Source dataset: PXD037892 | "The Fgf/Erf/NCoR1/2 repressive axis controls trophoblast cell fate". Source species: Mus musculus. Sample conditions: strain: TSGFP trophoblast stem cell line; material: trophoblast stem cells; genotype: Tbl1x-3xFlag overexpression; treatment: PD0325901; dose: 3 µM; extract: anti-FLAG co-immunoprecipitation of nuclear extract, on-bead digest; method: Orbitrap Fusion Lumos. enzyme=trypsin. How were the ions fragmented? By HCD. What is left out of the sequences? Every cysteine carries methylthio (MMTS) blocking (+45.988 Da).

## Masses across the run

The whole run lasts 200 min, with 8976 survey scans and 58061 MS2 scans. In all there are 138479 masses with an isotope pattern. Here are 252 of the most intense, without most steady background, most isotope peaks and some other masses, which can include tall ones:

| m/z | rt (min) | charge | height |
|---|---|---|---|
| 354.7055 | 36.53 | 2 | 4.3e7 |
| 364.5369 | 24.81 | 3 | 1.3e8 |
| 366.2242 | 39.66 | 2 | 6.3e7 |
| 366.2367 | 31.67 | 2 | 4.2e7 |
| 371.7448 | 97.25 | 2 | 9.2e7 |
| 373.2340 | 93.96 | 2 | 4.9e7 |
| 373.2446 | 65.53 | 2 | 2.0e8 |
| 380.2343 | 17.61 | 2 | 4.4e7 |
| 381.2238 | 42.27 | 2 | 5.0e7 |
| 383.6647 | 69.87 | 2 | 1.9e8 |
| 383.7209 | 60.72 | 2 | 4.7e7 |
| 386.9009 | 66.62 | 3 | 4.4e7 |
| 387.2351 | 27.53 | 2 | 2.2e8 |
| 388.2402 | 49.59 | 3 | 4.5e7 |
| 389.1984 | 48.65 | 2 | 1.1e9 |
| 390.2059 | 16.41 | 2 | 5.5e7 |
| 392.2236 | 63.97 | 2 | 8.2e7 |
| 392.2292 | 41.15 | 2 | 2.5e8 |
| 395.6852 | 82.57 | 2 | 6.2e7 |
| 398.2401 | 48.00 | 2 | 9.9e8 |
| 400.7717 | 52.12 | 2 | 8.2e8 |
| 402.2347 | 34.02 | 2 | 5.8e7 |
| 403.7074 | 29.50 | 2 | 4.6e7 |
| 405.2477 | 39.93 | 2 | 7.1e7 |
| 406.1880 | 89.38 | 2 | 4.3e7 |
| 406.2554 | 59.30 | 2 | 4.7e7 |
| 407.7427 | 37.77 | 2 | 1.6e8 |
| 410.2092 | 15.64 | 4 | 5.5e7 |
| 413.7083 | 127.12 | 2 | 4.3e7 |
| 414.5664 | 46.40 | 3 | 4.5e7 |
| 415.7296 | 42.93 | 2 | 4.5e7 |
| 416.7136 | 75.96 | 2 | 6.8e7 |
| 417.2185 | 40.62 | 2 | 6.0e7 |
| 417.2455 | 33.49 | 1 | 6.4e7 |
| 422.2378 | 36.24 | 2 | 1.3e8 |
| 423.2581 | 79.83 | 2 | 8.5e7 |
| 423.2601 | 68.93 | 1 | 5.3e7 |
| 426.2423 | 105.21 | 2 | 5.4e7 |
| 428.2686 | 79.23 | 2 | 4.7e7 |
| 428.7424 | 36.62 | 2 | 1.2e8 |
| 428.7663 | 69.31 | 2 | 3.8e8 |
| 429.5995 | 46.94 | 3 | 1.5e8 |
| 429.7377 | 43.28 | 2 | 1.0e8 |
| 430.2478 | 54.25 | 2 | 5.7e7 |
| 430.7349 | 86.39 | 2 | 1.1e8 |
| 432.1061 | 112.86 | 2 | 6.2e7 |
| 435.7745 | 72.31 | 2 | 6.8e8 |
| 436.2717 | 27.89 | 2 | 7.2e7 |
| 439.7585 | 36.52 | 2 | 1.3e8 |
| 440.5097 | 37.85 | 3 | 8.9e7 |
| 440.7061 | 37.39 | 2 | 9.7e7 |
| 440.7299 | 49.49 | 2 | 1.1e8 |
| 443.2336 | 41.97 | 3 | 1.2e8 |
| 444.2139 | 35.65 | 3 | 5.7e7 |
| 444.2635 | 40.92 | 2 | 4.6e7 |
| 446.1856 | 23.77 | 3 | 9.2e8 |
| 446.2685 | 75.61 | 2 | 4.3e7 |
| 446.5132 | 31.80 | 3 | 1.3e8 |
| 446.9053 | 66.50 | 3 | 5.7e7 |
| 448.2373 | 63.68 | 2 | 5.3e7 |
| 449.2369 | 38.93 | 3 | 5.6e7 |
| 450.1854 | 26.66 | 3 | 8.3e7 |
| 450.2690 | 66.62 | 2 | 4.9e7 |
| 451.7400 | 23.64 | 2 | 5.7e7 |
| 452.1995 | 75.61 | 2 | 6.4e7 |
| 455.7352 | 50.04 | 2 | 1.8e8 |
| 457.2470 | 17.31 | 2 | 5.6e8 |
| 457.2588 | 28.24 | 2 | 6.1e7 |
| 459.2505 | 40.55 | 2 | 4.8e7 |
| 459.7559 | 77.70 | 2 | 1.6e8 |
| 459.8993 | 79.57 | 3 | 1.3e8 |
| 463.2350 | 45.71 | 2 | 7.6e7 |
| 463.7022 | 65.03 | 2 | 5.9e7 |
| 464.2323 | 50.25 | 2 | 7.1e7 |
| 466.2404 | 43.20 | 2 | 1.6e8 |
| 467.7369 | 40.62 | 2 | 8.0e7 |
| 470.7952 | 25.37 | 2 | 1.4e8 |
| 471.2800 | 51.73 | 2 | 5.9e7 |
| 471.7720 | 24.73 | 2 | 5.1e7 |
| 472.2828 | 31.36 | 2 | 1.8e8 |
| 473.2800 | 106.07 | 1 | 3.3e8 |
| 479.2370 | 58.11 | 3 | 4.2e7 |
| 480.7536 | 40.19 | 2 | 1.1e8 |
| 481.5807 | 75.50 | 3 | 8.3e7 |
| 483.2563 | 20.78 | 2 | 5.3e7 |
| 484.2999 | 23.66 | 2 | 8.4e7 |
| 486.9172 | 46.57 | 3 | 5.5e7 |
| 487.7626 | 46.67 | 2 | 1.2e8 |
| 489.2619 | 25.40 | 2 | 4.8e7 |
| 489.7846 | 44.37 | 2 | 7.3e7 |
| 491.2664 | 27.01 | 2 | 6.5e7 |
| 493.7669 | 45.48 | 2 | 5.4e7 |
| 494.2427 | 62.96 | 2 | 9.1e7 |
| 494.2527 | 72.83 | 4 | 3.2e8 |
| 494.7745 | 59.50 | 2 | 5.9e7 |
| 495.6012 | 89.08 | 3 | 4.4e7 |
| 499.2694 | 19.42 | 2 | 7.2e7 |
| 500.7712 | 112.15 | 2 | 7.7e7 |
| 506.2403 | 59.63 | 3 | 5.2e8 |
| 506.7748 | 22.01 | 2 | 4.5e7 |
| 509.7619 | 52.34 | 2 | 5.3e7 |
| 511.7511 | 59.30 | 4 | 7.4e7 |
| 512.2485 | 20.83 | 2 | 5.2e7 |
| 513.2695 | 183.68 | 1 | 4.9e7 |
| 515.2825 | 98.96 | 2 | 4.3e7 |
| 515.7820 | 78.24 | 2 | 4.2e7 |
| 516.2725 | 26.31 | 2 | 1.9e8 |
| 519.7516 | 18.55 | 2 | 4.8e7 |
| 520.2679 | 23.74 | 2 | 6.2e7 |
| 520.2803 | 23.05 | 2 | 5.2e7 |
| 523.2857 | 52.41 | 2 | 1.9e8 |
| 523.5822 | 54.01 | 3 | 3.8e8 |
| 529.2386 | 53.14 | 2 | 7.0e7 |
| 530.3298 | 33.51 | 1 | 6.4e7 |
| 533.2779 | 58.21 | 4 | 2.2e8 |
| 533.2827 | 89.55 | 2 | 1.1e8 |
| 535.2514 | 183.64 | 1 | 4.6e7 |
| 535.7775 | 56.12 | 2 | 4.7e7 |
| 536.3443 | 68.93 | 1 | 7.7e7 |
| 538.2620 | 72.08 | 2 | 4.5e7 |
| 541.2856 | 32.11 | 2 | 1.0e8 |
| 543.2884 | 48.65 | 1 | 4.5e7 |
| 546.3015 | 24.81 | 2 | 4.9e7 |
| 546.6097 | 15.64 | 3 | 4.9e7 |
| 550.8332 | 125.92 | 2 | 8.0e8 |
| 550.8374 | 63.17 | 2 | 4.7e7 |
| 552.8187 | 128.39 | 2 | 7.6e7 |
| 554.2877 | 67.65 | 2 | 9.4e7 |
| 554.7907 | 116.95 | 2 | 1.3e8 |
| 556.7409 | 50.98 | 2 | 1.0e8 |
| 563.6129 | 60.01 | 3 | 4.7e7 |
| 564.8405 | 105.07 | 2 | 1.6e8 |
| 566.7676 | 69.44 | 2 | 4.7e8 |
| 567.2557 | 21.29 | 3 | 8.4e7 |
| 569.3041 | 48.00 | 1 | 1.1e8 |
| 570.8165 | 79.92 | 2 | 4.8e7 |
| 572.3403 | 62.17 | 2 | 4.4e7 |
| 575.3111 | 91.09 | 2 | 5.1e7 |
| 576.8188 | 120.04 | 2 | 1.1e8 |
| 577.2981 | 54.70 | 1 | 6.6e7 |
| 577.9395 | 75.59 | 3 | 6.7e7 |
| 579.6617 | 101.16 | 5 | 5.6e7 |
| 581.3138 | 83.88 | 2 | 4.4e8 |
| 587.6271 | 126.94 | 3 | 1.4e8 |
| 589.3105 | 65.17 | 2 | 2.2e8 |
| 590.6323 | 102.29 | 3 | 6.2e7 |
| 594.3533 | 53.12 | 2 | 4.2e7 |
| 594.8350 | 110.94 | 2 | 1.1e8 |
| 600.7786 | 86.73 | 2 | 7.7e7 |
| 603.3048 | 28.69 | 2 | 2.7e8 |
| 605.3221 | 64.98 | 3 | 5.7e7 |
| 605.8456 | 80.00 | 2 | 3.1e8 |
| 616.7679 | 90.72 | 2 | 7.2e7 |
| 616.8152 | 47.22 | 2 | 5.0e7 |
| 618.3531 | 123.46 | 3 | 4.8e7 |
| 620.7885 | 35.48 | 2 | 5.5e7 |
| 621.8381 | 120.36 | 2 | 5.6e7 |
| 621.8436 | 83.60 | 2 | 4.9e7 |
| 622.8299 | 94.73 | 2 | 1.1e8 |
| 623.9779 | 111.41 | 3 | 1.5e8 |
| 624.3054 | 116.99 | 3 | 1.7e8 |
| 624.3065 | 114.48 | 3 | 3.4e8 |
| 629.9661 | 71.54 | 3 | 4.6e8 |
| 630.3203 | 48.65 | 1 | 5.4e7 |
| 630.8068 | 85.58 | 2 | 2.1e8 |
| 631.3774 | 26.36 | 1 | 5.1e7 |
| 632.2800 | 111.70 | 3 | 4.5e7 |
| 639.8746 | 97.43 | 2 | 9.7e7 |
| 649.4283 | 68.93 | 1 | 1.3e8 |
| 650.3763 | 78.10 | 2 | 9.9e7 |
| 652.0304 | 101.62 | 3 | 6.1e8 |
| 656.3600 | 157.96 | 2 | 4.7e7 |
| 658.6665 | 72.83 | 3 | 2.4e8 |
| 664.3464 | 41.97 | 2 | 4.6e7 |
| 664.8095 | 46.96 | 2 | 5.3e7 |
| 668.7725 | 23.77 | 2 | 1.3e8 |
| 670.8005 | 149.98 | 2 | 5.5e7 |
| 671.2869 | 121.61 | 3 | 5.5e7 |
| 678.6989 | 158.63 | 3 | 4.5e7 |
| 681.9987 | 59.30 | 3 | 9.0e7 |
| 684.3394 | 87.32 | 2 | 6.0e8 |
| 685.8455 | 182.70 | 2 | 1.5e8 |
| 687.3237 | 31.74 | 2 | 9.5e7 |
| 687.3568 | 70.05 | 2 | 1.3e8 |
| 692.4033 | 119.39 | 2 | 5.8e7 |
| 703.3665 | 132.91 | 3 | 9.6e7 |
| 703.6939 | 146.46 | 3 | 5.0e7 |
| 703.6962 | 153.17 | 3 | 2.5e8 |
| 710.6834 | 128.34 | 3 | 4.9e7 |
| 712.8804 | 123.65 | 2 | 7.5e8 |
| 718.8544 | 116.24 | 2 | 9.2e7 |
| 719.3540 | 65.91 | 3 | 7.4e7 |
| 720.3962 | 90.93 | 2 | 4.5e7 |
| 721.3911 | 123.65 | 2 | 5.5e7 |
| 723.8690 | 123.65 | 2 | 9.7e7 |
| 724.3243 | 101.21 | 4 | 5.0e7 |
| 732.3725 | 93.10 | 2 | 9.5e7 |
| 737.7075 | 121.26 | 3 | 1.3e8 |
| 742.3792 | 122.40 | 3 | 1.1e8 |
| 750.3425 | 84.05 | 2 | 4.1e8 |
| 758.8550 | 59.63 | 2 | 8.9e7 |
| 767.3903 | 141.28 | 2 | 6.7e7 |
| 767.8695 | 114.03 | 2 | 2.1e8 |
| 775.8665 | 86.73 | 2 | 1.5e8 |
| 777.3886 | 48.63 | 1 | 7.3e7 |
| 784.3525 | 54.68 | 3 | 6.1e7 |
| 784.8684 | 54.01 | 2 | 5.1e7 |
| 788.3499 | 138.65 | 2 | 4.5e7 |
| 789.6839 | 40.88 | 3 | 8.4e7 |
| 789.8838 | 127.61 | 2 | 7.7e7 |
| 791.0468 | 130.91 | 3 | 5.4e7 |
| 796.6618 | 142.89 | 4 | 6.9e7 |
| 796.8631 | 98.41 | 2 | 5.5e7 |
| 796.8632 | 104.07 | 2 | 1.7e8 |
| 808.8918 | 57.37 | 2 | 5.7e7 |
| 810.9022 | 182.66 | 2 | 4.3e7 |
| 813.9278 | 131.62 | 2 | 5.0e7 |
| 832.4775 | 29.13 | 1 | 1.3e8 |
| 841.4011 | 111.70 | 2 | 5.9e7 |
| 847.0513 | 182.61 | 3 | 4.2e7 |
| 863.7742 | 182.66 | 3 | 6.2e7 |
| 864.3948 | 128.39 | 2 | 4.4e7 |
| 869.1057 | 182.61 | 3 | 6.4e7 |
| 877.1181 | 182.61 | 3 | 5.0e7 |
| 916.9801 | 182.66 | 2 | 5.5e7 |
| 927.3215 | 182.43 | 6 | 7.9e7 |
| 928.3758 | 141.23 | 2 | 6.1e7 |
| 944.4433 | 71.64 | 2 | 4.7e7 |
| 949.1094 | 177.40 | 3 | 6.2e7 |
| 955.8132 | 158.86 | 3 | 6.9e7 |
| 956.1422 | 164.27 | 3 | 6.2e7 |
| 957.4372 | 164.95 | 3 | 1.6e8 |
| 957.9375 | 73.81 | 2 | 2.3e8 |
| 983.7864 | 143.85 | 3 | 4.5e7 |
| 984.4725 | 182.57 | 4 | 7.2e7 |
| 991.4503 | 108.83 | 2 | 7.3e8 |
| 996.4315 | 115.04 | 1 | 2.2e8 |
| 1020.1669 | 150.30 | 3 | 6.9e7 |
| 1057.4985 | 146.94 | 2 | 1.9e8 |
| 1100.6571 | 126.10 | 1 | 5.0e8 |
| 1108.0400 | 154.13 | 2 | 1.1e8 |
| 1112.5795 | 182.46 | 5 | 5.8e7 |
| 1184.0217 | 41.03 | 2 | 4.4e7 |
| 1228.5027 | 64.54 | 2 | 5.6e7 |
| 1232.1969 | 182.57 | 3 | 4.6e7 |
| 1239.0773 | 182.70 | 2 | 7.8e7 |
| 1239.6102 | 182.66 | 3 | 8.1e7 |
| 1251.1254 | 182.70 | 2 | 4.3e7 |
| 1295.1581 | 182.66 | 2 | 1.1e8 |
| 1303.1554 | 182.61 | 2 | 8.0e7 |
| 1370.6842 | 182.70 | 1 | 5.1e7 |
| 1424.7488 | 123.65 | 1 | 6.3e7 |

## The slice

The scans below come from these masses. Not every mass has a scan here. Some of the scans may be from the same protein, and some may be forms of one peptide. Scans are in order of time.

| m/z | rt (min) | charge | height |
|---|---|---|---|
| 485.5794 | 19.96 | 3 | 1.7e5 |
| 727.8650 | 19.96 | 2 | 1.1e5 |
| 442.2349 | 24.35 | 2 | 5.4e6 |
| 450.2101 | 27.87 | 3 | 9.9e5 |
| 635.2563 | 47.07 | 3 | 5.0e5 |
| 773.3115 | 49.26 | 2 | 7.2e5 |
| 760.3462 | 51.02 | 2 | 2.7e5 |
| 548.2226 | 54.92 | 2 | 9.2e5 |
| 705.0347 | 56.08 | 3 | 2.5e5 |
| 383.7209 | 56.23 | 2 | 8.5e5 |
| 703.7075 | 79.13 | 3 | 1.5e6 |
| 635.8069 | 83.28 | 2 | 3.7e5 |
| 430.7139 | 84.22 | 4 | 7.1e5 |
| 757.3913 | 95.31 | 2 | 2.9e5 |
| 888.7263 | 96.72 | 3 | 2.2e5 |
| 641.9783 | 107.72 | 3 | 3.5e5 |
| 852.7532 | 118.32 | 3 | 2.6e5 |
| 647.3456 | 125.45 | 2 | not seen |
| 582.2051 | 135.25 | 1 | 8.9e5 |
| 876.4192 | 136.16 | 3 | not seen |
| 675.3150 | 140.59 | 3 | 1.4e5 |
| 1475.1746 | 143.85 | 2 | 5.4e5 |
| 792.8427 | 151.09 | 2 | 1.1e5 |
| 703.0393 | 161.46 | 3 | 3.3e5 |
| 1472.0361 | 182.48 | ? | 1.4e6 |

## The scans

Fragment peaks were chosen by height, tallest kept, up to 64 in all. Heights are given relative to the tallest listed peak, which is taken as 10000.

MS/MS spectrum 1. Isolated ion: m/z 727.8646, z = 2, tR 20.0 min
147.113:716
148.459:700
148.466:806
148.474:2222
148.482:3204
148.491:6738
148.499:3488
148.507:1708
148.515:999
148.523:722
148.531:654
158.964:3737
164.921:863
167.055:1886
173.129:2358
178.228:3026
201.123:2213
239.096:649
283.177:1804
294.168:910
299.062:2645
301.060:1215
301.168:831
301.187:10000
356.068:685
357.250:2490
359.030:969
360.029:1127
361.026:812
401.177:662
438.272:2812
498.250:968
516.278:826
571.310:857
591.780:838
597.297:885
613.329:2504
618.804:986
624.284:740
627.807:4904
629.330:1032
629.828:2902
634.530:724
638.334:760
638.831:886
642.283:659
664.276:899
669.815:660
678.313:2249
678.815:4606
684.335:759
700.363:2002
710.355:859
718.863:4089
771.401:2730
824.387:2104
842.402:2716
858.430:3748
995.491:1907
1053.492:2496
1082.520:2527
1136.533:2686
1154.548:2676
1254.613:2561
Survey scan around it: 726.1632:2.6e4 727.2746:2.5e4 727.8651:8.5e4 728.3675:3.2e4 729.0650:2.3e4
Annotation: {"301.187": "y_3", "627.807": "y_13++", "718.863": "precursor-H2O++", "858.430": "y_9", "771.401": "y_8", "842.402": "b_9", "1136.533": "b_12-H2O", "1154.548": "b_12", "1254.613": "y_13", "1082.520": "y_11", "613.329": "y_6", "1053.492": "b_11", "173.129": "a_2", "201.123": "b_2", "824.387": "b_9-H2O", "700.363": "y_7", "995.491": "y_10", "283.177": "y_3-H2O", "618.804": "y_13-H2O++", "498.250": "y_10++", "597.297": "b_6", "516.278": "y_5", "684.335": "b_7", "147.113": "y_1"}
Proposed peptide: TVTASHSASPNTPGK - very strong, 99%
Protein: MAX gene-associated protein (Mga, A2AWL7)

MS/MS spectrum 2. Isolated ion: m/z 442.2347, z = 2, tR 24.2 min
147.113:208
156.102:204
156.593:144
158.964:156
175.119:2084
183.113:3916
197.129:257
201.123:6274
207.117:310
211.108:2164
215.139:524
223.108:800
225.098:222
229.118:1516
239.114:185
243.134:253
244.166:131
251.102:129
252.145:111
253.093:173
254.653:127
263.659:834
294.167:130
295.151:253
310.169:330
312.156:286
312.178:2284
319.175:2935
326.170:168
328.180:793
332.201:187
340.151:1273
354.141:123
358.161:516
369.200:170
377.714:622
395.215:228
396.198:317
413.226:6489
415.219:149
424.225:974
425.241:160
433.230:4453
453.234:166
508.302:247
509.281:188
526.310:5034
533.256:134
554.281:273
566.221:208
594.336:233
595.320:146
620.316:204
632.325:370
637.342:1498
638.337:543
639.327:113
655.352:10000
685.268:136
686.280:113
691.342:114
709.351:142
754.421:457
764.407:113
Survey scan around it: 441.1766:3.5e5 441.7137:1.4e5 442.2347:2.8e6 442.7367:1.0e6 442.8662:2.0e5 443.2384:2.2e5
Annotation: {"655.352": "y_5", "413.226": "y_3", "201.123": "a_2", "526.310": "y_4", "433.230": "precursor-H2O++", "319.175": "y_5-H2O++", "312.178": "y_2", "211.108": "b_2-H2O", "175.119": "y_1", "229.118": "b_2", "637.342": "y_5-H2O", "340.151": "b_3-H2O", "263.659": "y_4++", "328.180": "y_5++", "377.714": "y_6++", "215.139": "LT internal", "358.161": "b_3", "754.421": "y_6", "396.198": "y_3-NH3", "554.281": "b_5-H2O", "197.129": "LT-H2O internal", "243.134": "EL internal", "295.151": "y_2-NH3", "508.302": "y_4-H2O", "395.215": "y_3-H2O", "509.281": "y_4-NH3", "239.114": "TH internal", "369.200": "y_6-NH3++", "453.234": "b_4-H2O", "709.351": "b_6", "294.167": "y_2-H2O", "254.653": "y_4-H2O++", "691.342": "b_6-H2O"}
Proposed peptide: EVELTHR - very strong, 99%
Protein: U4/U6 small nuclear ribonucleoprotein Prp3 (Prpf3, Q922U1)

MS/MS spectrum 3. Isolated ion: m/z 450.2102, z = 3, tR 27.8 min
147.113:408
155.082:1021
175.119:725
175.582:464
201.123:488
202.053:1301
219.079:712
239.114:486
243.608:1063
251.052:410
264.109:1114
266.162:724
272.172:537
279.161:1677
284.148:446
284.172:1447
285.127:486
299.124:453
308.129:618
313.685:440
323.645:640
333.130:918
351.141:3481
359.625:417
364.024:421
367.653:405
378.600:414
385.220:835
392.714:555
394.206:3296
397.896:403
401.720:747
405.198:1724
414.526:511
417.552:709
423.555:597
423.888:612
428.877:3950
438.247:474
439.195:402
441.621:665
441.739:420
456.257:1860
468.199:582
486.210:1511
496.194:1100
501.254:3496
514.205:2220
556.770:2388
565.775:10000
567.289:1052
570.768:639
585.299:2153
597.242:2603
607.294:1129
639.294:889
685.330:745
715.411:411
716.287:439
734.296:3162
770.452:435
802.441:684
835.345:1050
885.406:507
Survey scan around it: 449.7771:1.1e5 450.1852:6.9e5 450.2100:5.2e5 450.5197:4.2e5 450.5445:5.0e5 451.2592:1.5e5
Annotation: {"565.775": "y_9++", "428.877": "precursor-CH4SO+++", "501.254": "y_8++", "394.206": "y_6++", "556.770": "y_9-H2O++", "279.161": "y_4++", "607.294": "y_10-CH4SO++", "155.082": "b_2-CH4SO", "639.294": "y_10++", "175.119": "y_1", "219.079": "b_2", "272.172": "y_2", "885.406": "y_7-NH3"}
Proposed peptide: AM(+15.99)EVDTEERPR - very strong, 99%
Protein: Nucleolar protein 16 (Nop16, Q9CPT5)

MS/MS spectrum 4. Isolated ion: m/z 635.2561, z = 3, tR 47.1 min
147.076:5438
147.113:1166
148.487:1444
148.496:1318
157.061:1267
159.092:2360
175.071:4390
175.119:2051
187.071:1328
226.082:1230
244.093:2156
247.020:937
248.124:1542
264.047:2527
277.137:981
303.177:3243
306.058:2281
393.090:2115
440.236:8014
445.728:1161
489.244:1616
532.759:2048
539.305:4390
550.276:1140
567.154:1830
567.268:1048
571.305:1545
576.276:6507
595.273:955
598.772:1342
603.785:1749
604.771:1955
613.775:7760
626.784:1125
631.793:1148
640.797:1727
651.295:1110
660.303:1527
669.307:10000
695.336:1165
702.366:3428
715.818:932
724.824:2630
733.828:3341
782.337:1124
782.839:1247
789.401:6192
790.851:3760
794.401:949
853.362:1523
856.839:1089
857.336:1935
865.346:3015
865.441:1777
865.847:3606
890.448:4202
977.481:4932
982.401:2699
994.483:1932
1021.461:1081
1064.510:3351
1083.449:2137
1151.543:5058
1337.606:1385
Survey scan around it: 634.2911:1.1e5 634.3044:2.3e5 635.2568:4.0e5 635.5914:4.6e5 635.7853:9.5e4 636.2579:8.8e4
Annotation: {"669.307": "y_12++", "440.236": "y_3", "576.276": "y_10++", "789.401": "y_6", "147.076": "a_2", "1151.543": "y_10", "977.481": "y_8", "175.071": "b_2", "539.305": "y_4", "890.448": "y_7", "790.851": "y_14++", "865.847": "y_15++ isotope", "702.366": "y_5", "1064.510": "y_9", "733.828": "y_13++", "303.177": "y_2", "865.346": "y_15++", "724.824": "y_13-H2O++", "264.047": "CN internal", "306.058": "b_3-H2O", "244.093": "NE internal", "393.090": "CNE internal", "175.119": "y_1", "532.759": "y_9++", "857.336": "y_15-NH3++ isotope", "567.154": "b_5", "640.797": "y_11++", "489.244": "y_8++", "660.303": "y_12-H2O++", "1337.606": "y_12", "187.071": "EG internal", "157.061": "b_2-H2O", "782.839": "y_14-NH3++ isotope", "226.082": "NE-H2O internal", "445.728": "y_7++", "631.793": "y_11-H2O++", "782.337": "y_14-NH3++", "856.839": "y_15-NH3++", "567.268": "y_10-H2O++"}
Proposed peptide: SSCNEGESSSTSYVHQR - very strong, 99%
Protein: MAX gene-associated protein (Mga, A2AWL7)

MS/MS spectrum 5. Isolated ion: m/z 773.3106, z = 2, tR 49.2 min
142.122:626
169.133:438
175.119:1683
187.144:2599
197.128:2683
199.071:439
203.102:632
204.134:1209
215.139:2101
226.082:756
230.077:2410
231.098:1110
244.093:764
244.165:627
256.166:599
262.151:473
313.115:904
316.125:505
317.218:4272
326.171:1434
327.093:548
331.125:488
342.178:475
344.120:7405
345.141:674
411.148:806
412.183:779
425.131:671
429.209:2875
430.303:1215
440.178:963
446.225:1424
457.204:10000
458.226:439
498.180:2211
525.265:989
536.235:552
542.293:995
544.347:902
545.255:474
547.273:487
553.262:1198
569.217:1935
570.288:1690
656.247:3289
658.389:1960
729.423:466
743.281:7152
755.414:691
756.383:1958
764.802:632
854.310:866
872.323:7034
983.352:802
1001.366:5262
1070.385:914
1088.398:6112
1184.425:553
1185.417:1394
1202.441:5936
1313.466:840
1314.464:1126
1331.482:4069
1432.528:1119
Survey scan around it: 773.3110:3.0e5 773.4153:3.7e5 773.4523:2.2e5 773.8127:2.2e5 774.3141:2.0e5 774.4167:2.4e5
Annotation: {"743.281": "y_7", "872.323": "y_8", "1088.398": "y_10", "1202.441": "y_11", "1001.366": "y_9", "1331.482": "y_12", "656.247": "y_6", "197.128": "b_2-H2O", "187.144": "a_2", "498.180": "y_4", "215.139": "b_2", "569.217": "y_5", "175.119": "y_1", "326.171": "b_3-H2O", "1185.417": "y_11-NH3", "1314.464": "y_12-NH3", "1432.528": "y_13", "231.098": "TE internal", "1070.385": "y_10-H2O", "313.115": "ENS-H2O internal", "854.310": "y_8-H2O", "1313.466": "y_12-H2O", "411.148": "y_3", "983.352": "y_9-H2O", "244.093": "EN internal", "226.082": "EN-H2O internal", "345.141": "TEN internal", "203.102": "TE-CO internal", "764.802": "precursor-NH3++", "1184.425": "y_11-H2O", "331.125": "ENS internal", "545.255": "b_5", "262.151": "y_2", "458.226": "b_4"}
Proposed peptide: LTENSEESSASCSR - very strong, 99%
Protein: CWF19-like protein 2 (Cwf19l2, Q8BG79)

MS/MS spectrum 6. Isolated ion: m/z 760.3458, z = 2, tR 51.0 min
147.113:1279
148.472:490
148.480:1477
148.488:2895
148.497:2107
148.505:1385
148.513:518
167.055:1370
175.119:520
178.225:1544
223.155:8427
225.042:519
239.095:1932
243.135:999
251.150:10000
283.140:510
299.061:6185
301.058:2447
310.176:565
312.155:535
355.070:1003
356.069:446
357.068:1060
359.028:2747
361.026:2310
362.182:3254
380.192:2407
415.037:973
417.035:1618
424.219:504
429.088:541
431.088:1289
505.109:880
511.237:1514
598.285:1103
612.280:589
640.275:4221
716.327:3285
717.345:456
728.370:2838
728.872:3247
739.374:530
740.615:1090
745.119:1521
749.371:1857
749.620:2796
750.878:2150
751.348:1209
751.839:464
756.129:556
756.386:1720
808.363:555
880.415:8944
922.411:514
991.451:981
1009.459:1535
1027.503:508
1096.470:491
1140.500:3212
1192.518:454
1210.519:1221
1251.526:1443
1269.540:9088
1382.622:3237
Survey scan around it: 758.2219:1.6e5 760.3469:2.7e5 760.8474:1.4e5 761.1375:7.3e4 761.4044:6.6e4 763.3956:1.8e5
Annotation: {"251.150": "b_2", "1269.540": "y_11", "880.415": "y_8", "223.155": "a_2", "640.275": "b_5", "362.182": "b_3-H2O", "1382.622": "y_12", "1140.500": "y_10", "380.192": "b_3", "511.237": "b_4", "1251.526": "y_11-H2O", "147.113": "y_1", "1210.519": "b_11", "751.348": "precursor-H2O++", "598.285": "y_5", "243.135": "LE internal", "991.451": "y_9-H2O", "612.280": "a_5", "310.176": "y_2", "808.363": "b_7", "922.411": "b_8", "283.140": "PAN internal", "424.219": "y_3", "1096.470": "b_10", "751.839": "precursor-NH3++", "1192.518": "b_11-H2O"}
Proposed peptide: HLEMEPANSSNYK - very strong, 99%
Protein: CWF19-like protein 2 (Cwf19l2, Q8BG79)

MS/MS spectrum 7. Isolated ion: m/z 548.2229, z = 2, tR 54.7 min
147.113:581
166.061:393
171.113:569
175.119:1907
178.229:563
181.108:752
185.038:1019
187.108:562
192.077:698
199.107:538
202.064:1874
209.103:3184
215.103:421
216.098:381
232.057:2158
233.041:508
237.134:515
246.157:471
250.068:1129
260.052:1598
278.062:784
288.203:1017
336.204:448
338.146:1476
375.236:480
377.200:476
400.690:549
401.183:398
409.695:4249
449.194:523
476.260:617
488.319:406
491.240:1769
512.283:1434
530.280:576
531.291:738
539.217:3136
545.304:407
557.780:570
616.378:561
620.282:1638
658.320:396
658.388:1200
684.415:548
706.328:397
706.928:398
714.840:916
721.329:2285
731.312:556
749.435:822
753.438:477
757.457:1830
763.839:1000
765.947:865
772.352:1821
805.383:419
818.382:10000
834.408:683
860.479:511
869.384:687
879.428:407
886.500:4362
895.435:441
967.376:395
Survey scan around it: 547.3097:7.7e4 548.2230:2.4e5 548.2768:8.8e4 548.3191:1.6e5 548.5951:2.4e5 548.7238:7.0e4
Annotation: {"818.382": "y_7", "409.695": "y_7++", "539.217": "precursor-H2O++", "721.329": "y_6", "175.119": "y_1", "491.240": "y_4", "620.282": "y_5", "260.052": "b_2-H2O", "250.068": "a_2", "278.062": "b_2", "171.113": "PT-CO internal", "400.690": "y_7-H2O++", "199.107": "PT internal", "377.200": "y_3", "246.157": "y_2", "401.183": "y_7-NH3++", "967.376": "y_8"}
Proposed peptide: QCPTENMAR - very strong, 99%
Protein: U4/U6 small nuclear ribonucleoprotein Prp3 (Prpf3, Q922U1)

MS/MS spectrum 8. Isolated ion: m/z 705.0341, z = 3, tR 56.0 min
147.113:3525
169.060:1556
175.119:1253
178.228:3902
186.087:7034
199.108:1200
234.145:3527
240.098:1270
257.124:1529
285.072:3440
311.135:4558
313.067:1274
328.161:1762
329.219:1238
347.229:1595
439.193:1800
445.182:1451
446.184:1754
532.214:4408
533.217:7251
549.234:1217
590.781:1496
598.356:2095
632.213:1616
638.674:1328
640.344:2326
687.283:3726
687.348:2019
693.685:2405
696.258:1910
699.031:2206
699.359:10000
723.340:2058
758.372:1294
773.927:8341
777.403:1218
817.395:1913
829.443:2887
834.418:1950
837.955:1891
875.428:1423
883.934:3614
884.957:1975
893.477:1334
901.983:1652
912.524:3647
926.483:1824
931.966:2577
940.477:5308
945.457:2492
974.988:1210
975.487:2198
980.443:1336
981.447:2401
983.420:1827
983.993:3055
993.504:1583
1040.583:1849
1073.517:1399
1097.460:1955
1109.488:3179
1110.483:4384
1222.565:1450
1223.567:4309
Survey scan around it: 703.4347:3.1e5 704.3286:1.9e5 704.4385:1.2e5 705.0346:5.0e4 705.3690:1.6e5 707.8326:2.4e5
Annotation: {"699.359": "precursor-NH3+++", "773.927": "y_14++", "186.087": "QG internal", "940.477": "b_17++", "311.135": "b_3", "687.283": "b_6-NH3", "912.524": "y_9", "883.934": "b_16++", "234.145": "y_2", "147.113": "y_1", "983.993": "b_18++", "829.443": "y_15-NH3++", "931.966": "b_17-NH3++", "945.457": "b_8", "640.344": "y_12-NH3++", "699.031": "precursor-H2O+++", "975.487": "b_18-NH3++", "598.356": "y_6", "817.395": "b_7", "837.955": "y_15++", "1040.583": "y_10", "439.193": "b_4", "328.161": "AQQ internal", "901.983": "y_16++", "347.229": "y_3", "257.124": "QQ internal", "875.428": "b_16-NH3++", "1073.517": "b_9", "893.477": "y_16-NH3++", "758.372": "b_13++", "329.219": "y_3-H2O", "974.988": "b_18-H2O++"}
Proposed peptide: (-17.03)-QAQQQHLQQQGTRPPGLSK - very strong, 99%
Protein: MAX gene-associated protein (Mga, A2AWL7)

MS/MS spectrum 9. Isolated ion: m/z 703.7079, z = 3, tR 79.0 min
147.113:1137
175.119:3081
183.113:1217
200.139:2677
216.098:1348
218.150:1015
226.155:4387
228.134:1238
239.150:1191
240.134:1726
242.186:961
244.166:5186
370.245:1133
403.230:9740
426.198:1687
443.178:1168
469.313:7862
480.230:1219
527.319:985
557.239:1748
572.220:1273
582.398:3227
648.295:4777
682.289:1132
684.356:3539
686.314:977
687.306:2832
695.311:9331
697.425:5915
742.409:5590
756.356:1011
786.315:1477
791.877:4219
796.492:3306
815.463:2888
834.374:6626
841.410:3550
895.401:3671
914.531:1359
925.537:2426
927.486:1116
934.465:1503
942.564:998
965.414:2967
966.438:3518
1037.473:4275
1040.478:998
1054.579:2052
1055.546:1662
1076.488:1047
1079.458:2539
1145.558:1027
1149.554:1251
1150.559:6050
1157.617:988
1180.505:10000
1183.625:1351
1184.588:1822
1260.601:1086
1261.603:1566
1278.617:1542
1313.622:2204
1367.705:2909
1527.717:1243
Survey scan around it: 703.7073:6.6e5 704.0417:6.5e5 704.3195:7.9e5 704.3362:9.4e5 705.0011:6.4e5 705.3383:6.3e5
Annotation: -
Proposed peptide: no peptide assigned
A peptide near this m/z would explain some peaks: QVTNMWSEQER, charge 2, m/z 704.32; its peaks: y_1 175.119, b_2 228.134, y_5 648.295, y_6 834.374, y_7 965.414, y_8 1079.458, y_9 1180.505

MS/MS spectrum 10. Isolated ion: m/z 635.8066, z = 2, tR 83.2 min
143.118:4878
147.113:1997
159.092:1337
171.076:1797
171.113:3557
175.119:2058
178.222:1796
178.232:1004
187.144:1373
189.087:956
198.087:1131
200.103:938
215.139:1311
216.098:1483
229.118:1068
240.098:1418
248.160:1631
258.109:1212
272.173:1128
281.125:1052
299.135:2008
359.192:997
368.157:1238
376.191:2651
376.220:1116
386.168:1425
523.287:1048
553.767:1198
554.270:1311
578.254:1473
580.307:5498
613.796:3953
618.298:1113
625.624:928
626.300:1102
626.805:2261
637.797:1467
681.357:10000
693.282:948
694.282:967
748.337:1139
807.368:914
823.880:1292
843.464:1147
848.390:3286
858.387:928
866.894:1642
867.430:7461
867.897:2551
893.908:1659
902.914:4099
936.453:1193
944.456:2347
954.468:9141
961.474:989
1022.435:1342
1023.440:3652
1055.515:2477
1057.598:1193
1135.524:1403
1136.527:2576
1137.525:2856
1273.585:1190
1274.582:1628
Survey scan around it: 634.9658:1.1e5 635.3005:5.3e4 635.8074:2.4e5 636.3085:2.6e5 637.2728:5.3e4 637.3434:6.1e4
Annotation: {"681.357": "y_6", "954.468": "y_8", "867.430": "y_7", "580.307": "y_5", "1055.515": "y_9", "626.805": "precursor-H2O++", "299.135": "b_4-H2O", "147.113": "y_1", "171.076": "ST-H2O internal", "248.160": "y_2", "216.098": "b_3", "386.168": "b_5-H2O", "159.092": "imm. W", "936.453": "y_8-H2O", "198.087": "b_3-H2O", "376.220": "y_3", "523.287": "y_4", "359.192": "y_3-NH3", "189.087": "ST internal"}
Proposed peptide: AGSTSWTGFQTK - very strong, 99%
Protein: a variant or close relative of RNA-binding protein 28 (Rbm28, Q8CGC6)
Another precursor seems to contribute: VASGSDLHLTDIDSDSNR, charge 3, m/z 634.63; its peaks: b_2 171.113, y_1 175.119, y_3 376.191, y_5 578.254, y_6 693.282, y_9 1022.435, y_10 1135.524

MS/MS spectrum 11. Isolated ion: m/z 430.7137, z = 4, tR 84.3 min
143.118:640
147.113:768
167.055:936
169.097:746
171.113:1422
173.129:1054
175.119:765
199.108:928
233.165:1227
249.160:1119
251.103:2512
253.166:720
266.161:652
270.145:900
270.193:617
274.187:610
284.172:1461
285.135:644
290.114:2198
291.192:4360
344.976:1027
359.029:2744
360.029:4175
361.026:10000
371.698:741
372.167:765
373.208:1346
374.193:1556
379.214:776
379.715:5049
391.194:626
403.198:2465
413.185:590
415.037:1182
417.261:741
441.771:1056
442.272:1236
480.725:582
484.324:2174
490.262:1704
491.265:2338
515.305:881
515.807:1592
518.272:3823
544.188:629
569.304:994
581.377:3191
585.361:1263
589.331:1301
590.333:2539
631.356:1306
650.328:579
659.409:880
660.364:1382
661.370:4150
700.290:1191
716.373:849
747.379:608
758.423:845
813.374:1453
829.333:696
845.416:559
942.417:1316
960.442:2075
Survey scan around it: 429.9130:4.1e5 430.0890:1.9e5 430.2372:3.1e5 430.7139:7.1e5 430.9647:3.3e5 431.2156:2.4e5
Annotation: {"518.272": "y_4", "960.442": "b_8", "284.172": "y_2", "631.356": "y_5", "233.165": "a_2", "716.373": "b_6", "147.113": "y_1", "371.698": "y_6-H2O++", "417.261": "b_3", "266.161": "y_2-H2O", "480.725": "b_8++", "845.416": "b_7"}
Proposed peptide: FLRPSDEDELSFHK - very strong, 99%
Protein: CWF19-like protein 2 (Cwf19l2, Q8BG79)

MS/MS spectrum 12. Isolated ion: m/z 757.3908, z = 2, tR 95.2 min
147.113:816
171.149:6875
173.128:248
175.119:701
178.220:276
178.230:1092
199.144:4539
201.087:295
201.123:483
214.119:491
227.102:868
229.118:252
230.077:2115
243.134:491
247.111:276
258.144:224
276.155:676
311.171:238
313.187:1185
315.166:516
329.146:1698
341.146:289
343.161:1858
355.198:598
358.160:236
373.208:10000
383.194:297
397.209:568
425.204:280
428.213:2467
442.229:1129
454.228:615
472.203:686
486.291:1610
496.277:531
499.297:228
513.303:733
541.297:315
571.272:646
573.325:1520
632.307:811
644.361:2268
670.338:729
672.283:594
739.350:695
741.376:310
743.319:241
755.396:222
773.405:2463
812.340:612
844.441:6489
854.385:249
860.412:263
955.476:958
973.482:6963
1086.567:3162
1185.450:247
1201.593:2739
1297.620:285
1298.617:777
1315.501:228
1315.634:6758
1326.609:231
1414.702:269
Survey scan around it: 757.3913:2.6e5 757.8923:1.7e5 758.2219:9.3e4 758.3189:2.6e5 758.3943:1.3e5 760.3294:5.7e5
Annotation: {"373.208": "y_3", "973.482": "y_9", "171.149": "a_2", "1315.634": "y_12", "844.441": "y_8", "199.144": "b_2", "1086.567": "y_10", "1201.593": "y_11", "428.213": "b_4", "773.405": "y_7", "644.361": "y_6", "230.077": "ND internal", "343.161": "NDL internal", "329.146": "VND internal", "486.291": "y_4", "573.325": "y_5", "313.187": "b_3", "442.229": "VNDL internal", "955.476": "y_9-H2O", "227.102": "PE internal", "147.113": "y_1", "1298.617": "y_12-NH3", "513.303": "a_5", "670.338": "b_6", "472.203": "NDLE internal", "276.155": "y_2", "355.198": "y_3-H2O", "214.119": "VN internal", "243.134": "LE internal", "201.123": "SL internal", "541.297": "b_5", "741.376": "b_7", "201.087": "EA internal", "1297.620": "y_12-H2O", "1414.702": "y_13", "229.118": "DL internal", "173.128": "SL-CO internal", "358.160": "DLE internal", "258.144": "y_2-H2O", "755.396": "y_7-H2O"}
Proposed peptide: VVNDLEAEASLPEK - very strong, 99%
Protein: Nucleolar protein 16 (Nop16, Q9CPT5)

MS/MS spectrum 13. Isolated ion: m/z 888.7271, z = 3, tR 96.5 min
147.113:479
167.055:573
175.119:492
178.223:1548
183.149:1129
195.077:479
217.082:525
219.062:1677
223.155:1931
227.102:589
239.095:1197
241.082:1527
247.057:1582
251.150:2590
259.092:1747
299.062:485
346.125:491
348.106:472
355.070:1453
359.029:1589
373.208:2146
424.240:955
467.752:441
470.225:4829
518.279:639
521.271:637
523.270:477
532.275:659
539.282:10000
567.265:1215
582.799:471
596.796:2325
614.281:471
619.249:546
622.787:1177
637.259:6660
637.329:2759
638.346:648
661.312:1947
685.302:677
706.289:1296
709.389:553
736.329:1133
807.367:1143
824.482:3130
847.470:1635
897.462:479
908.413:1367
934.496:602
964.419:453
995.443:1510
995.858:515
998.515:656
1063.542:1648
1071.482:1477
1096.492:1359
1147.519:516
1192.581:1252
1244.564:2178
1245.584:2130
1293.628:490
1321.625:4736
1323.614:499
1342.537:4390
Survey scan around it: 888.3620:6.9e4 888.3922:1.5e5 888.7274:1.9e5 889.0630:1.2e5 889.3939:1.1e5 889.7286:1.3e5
Annotation: -
Proposed peptide: unidentified

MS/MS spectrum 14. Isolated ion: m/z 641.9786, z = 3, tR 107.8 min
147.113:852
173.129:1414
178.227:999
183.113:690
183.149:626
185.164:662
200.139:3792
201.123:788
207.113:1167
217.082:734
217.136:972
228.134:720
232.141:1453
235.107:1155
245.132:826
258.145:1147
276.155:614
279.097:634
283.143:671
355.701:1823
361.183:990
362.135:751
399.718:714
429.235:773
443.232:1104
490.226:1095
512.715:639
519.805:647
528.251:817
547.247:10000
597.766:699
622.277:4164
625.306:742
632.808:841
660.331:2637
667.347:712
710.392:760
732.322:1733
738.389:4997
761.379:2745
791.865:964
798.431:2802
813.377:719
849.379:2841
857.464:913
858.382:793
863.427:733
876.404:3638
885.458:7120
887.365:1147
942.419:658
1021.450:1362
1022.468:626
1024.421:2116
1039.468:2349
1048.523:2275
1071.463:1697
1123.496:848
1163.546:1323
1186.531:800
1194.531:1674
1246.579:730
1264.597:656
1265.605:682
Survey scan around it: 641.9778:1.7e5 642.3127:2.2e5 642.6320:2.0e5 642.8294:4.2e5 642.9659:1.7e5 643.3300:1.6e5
Annotation: {"547.247": "y_5", "885.458": "b_8", "738.389": "b_7", "876.404": "y_8", "761.379": "y_7", "660.331": "y_6", "1039.468": "y_9", "1048.523": "b_9", "232.141": "y_2", "1021.450": "y_9-H2O", "1163.546": "b_10", "443.232": "b_8++", "490.226": "y_4", "361.183": "y_3", "857.464": "a_8", "528.251": "b_5", "1186.531": "y_10", "710.392": "a_7", "625.306": "b_6", "217.082": "DT internal", "1246.579": "b_11-H2O", "1265.605": "b_11 isotope", "1264.597": "b_11", "279.097": "YD internal"}
Proposed peptide: AANRDPLFYDTLGEEGR - very strong, 99%
Protein: MAX gene-associated protein (Mga, A2AWL7)

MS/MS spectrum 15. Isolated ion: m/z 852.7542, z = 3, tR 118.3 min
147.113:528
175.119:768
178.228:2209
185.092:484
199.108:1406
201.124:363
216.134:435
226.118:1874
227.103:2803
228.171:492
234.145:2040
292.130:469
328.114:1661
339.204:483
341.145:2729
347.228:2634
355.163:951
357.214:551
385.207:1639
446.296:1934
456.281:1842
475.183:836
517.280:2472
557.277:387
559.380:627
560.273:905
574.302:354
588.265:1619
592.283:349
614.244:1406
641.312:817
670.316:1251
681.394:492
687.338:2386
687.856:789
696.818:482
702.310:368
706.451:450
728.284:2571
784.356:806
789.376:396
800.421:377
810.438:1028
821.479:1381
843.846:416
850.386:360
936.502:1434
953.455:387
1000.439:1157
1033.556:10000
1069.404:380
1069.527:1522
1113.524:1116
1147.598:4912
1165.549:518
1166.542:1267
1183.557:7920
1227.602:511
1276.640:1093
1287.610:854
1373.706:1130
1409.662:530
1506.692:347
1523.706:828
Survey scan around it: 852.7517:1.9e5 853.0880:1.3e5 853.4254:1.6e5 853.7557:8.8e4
Annotation: {"1033.556": "y_9", "1183.557": "b_11", "1147.598": "y_10", "227.103": "EP internal", "341.145": "NPE internal", "347.228": "y_3", "517.280": "y_9++", "687.338": "PDDFLV internal", "234.145": "y_2", "446.296": "y_4", "226.118": "PQ internal", "456.281": "b_4", "328.114": "PDD internal", "588.265": "PDDFL internal", "1069.527": "b_10", "936.502": "y_8", "199.108": "EP-CO internal", "614.244": "PQEGSD internal", "821.479": "y_7", "1166.542": "b_11-NH3", "1373.706": "y_12", "1276.640": "y_11", "810.438": "b_7", "355.163": "EPQ internal", "475.183": "PDDF internal", "1523.706": "b_14", "559.380": "y_5", "357.214": "KVE internal", "1409.662": "b_13", "147.113": "y_1", "1165.549": "b_11-H2O", "681.394": "b_6", "228.171": "b_2", "339.204": "KVE-H2O internal", "696.818": "b_13-NH3++", "706.451": "y_6", "216.134": "y_2-H2O", "201.124": "LS internal", "574.302": "y_10++", "592.283": "b_11++"}
Proposed peptide: VKVEPQEGSDNPENPDDFLVLSK - strong, 95%
Protein: MAX gene-associated protein (Mga, A2AWL7)

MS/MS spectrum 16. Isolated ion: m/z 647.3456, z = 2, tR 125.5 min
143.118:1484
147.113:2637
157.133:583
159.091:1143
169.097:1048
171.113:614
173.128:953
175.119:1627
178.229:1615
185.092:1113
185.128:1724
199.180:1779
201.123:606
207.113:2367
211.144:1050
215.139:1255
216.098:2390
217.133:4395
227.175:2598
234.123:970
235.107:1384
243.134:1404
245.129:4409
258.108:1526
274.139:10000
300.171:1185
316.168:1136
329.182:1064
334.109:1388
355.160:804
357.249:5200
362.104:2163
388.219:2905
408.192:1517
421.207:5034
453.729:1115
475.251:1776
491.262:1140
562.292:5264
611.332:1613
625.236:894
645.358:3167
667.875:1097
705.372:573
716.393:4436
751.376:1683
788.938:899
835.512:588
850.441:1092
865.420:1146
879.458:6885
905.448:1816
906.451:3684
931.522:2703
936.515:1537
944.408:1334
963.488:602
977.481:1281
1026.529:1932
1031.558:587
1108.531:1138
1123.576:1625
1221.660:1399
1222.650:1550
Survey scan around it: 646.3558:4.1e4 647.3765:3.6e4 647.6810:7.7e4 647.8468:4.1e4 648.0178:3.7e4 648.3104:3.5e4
Annotation: {"274.139": "y_3-NH3", "879.458": "y_9", "562.292": "y_11++", "716.393": "y_8", "645.358": "y_7", "388.219": "y_4", "147.113": "y_1", "1026.529": "y_10", "475.251": "y_5", "1123.576": "y_11", "408.192": "PFY internal", "143.118": "a_2", "329.182": "AGLS internal", "171.113": "b_2"}
Proposed peptide: GLPFYAGLSPSGK - very strong, 99%
Protein: MAX gene-associated protein (Mga, A2AWL7)

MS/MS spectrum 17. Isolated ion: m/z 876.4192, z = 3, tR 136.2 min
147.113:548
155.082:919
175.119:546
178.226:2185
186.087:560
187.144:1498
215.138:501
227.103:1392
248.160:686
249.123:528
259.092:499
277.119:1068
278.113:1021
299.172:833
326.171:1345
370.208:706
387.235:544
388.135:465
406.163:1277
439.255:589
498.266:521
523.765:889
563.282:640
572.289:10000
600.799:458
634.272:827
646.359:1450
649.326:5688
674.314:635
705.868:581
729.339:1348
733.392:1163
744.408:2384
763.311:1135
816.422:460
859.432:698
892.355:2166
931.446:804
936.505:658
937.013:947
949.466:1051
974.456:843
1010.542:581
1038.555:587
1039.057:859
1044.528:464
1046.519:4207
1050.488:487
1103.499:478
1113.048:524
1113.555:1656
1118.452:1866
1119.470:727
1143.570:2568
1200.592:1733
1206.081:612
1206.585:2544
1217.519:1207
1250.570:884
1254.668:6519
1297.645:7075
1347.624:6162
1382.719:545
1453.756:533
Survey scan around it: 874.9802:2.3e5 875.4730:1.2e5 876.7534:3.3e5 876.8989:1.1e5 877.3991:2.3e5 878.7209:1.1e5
Annotation: {"572.289": "y_11++", "1297.645": "y_13", "649.326": "y_13++", "1046.519": "y_10", "1143.570": "y_11", "892.355": "b_7", "1118.452": "b_9", "1200.592": "y_12", "187.144": "LT-CO internal", "646.359": "y_6", "227.103": "EP internal", "326.171": "PEV internal", "406.163": "b_3", "1217.519": "b_10", "733.392": "y_7", "763.311": "b_6", "277.119": "b_2", "949.466": "y_9", "155.082": "PG internal", "523.765": "y_10++", "634.272": "b_5", "931.446": "y_9-H2O", "248.160": "y_2", "563.282": "y_11-H2O++", "439.255": "PEVI internal", "705.868": "y_14++", "147.113": "y_1", "249.123": "a_2", "215.138": "LT internal", "259.092": "EE internal", "388.135": "EEE internal", "600.799": "y_12++"}
Proposed peptide: FEEVEEEPEVIPGPPSESPGMLTK - very strong, 99%
Protein: U4/U6 small nuclear ribonucleoprotein Prp3 (Prpf3, Q922U1)

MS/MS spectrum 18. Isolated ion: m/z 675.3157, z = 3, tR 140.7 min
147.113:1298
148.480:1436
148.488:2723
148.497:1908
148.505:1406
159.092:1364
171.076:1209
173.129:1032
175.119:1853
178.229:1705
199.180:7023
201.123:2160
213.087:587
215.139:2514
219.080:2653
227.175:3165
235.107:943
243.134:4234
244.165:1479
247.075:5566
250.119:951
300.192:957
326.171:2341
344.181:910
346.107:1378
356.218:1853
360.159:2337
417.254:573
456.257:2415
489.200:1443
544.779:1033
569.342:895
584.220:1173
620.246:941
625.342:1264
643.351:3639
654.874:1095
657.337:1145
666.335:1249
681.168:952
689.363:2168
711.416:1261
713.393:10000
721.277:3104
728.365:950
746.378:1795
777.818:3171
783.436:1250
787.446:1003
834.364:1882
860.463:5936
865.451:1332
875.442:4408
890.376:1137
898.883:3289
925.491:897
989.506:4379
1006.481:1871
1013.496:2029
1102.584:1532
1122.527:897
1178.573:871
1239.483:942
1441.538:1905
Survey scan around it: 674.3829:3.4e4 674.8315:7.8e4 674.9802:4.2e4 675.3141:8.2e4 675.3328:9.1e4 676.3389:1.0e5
Annotation: {"199.180": "a_2", "898.883": "y_14++", "777.818": "y_12++", "227.175": "b_2", "721.277": "y_11++", "1441.538": "y_11", "834.364": "y_13++", "356.218": "b_3", "159.092": "imm. W", "147.113": "y_1", "890.376": "y_14-NH3++", "1239.483": "y_9", "620.246": "y_9++", "417.254": "y_3"}
Proposed peptide: LIEIISDCNWEEDRNK selected as M+1 - strong, 90%
Protein: MAX gene-associated protein (Mga, A2AWL7)

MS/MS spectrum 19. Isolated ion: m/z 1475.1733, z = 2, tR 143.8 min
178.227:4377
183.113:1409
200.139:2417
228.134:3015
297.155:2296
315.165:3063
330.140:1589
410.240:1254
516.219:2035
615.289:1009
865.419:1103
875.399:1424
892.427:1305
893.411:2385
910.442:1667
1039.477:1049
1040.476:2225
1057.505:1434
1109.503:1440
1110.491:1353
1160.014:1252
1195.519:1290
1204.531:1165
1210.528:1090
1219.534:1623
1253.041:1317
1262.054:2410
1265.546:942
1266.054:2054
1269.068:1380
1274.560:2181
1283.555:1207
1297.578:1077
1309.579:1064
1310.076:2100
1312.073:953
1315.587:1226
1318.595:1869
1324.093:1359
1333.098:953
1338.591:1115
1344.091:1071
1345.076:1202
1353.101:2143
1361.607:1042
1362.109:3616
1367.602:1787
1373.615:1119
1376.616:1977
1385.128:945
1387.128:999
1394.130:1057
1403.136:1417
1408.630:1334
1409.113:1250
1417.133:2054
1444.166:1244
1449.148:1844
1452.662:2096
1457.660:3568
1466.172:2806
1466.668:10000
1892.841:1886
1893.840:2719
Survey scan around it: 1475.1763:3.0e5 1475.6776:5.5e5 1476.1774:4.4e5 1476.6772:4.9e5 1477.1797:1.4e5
Annotation: -
Proposed peptide: no peptide assigned

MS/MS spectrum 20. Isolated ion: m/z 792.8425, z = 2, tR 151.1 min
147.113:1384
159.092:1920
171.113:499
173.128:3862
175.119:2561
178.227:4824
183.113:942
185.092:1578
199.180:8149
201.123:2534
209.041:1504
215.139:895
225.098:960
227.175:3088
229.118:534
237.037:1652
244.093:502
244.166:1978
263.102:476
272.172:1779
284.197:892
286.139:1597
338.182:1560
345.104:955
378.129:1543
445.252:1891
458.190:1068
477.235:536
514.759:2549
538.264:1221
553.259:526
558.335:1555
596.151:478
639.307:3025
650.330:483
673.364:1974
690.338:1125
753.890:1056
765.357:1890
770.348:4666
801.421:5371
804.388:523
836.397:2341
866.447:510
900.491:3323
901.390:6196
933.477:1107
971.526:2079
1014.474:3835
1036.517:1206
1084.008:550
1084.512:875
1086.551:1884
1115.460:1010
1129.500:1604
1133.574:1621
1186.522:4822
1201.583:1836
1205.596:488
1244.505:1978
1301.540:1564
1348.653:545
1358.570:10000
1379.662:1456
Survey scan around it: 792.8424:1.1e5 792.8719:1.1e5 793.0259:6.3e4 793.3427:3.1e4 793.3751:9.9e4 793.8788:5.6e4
Annotation: {"801.421": "y_7", "900.491": "y_8", "175.119": "y_1", "971.526": "y_9", "673.364": "y_6", "445.252": "y_4", "1086.551": "y_10", "1201.583": "y_11", "237.037": "b_2", "286.139": "DAV internal", "558.335": "y_5", "378.129": "FDD internal", "209.041": "a_2", "1348.653": "y_12", "596.151": "b_5-H2O"}
Proposed peptide: SCFDDAVQDIAQAR - very strong, 99%
Protein: Kelch domain-containing protein 4 (Klhdc4, Q921I2)

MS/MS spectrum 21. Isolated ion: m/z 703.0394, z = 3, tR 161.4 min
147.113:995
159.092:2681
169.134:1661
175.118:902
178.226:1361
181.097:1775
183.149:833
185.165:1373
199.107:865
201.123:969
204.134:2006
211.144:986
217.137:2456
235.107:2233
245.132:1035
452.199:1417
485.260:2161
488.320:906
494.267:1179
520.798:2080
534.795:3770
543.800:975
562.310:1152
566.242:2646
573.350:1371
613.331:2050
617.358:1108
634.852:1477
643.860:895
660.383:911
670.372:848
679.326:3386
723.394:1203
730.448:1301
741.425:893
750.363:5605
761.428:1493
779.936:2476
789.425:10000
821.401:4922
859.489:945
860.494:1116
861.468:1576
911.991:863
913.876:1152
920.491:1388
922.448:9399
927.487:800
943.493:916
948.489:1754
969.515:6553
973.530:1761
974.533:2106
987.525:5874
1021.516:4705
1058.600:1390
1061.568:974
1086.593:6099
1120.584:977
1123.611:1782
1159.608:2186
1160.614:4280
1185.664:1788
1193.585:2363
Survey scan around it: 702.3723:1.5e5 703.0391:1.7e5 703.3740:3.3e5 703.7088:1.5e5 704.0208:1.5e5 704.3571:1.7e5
Annotation: {"789.425": "b_7", "922.448": "y_9", "969.515": "b_9-H2O", "1086.593": "b_10", "987.525": "b_9", "750.363": "y_7", "821.401": "y_8", "1021.516": "y_10", "534.795": "b_10-H2O++", "679.326": "y_6", "566.242": "y_5", "235.107": "FS internal", "485.260": "b_9-H2O++", "204.134": "y_2", "1185.664": "b_11", "181.097": "PT-H2O internal", "761.428": "a_7", "634.852": "b_12-H2O++", "452.199": "y_4", "1058.600": "a_10", "573.350": "b_5", "494.267": "b_9++", "147.113": "y_1", "1120.584": "y_11", "543.800": "b_10++", "201.123": "TV internal", "943.493": "b_18-H2O++", "660.383": "b_6", "643.860": "b_12++", "199.107": "PT internal", "670.372": "b_13-H2O++"}
Proposed peptide: RVLGFSEPTVVTAALNCVGK - very strong, 99%
Protein: U4/U6 small nuclear ribonucleoprotein Prp3 (Prpf3, Q922U1)

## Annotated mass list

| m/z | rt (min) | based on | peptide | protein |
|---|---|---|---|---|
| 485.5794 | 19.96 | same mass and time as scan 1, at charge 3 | TVTASHSASPNTPGK | Mga |
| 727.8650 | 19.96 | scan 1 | TVTASHSASPNTPGK | Mga |
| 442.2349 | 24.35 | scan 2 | EVELTHR | Prpf3 |
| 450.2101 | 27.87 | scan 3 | AM(+15.99)EVDTEERPR | Nop16 |
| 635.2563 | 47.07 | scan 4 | SSCNEGESSSTSYVHQR | Mga |
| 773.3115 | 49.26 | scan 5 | LTENSEESSASCSR | Cwf19l2 |
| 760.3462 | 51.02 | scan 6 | HLEMEPANSSNYK | Cwf19l2 |
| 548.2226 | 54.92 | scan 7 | QCPTENMAR | Prpf3 |
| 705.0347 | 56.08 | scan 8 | (-17.03)-QAQQQHLQQQGTRPPGLSK | Mga |
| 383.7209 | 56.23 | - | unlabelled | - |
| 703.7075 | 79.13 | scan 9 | unlabelled | - |
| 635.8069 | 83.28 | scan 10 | AGSTSWTGFQTK | a variant or close relative of Rbm28 |
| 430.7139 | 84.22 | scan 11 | FLRPSDEDELSFHK | Cwf19l2 |
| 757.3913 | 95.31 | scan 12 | VVNDLEAEASLPEK | Nop16 |
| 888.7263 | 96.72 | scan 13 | unlabelled | - |
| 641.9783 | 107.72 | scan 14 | AANRDPLFYDTLGEEGR | Mga |
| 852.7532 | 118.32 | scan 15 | VKVEPQEGSDNPENPDDFLVLSK | Mga |
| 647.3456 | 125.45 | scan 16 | GLPFYAGLSPSGK | Mga |
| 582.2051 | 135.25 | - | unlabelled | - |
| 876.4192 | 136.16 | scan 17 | FEEVEEEPEVIPGPPSESPGMLTK | Prpf3 |
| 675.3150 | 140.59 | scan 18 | LIEIISDCNWEEDRNK selected as M+1 | Mga |
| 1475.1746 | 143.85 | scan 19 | unlabelled | - |
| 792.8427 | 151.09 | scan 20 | SCFDDAVQDIAQAR | Klhdc4 |
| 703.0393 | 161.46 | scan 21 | RVLGFSEPTVVTAALNCVGK | Prpf3 |
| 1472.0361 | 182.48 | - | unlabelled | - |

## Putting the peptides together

- Scans 1, 4, 8, 14, 15, 16 and 18: 7 peptides of MAX gene-associated protein (Mga, A2AWL7). These scans cover residues 596-610, 969-987, 1100-1116, 1304-1320, 1328-1343, 1442-1454 and 2059-2081 of its 3003 residues.
- Scans 2, 7, 17 and 21: 4 peptides of U4/U6 small nuclear ribonucleoprotein Prp3 (Prpf3, Q922U1). These scans cover residues 21-40, 116-139, 271-277 and 650-658 of its 683 residues.
- Scans 3 and 12: 2 peptides of Nucleolar protein 16 (Nop16, Q9CPT5). These scans cover residues 75-85 and 93-106 of its 178 residues.
- Scans 5, 6 and 11: 3 peptides of CWF19-like protein 2 (Cwf19l2, Q8BG79). These scans cover residues 314-326, 362-375 and 401-414 of its 887 residues.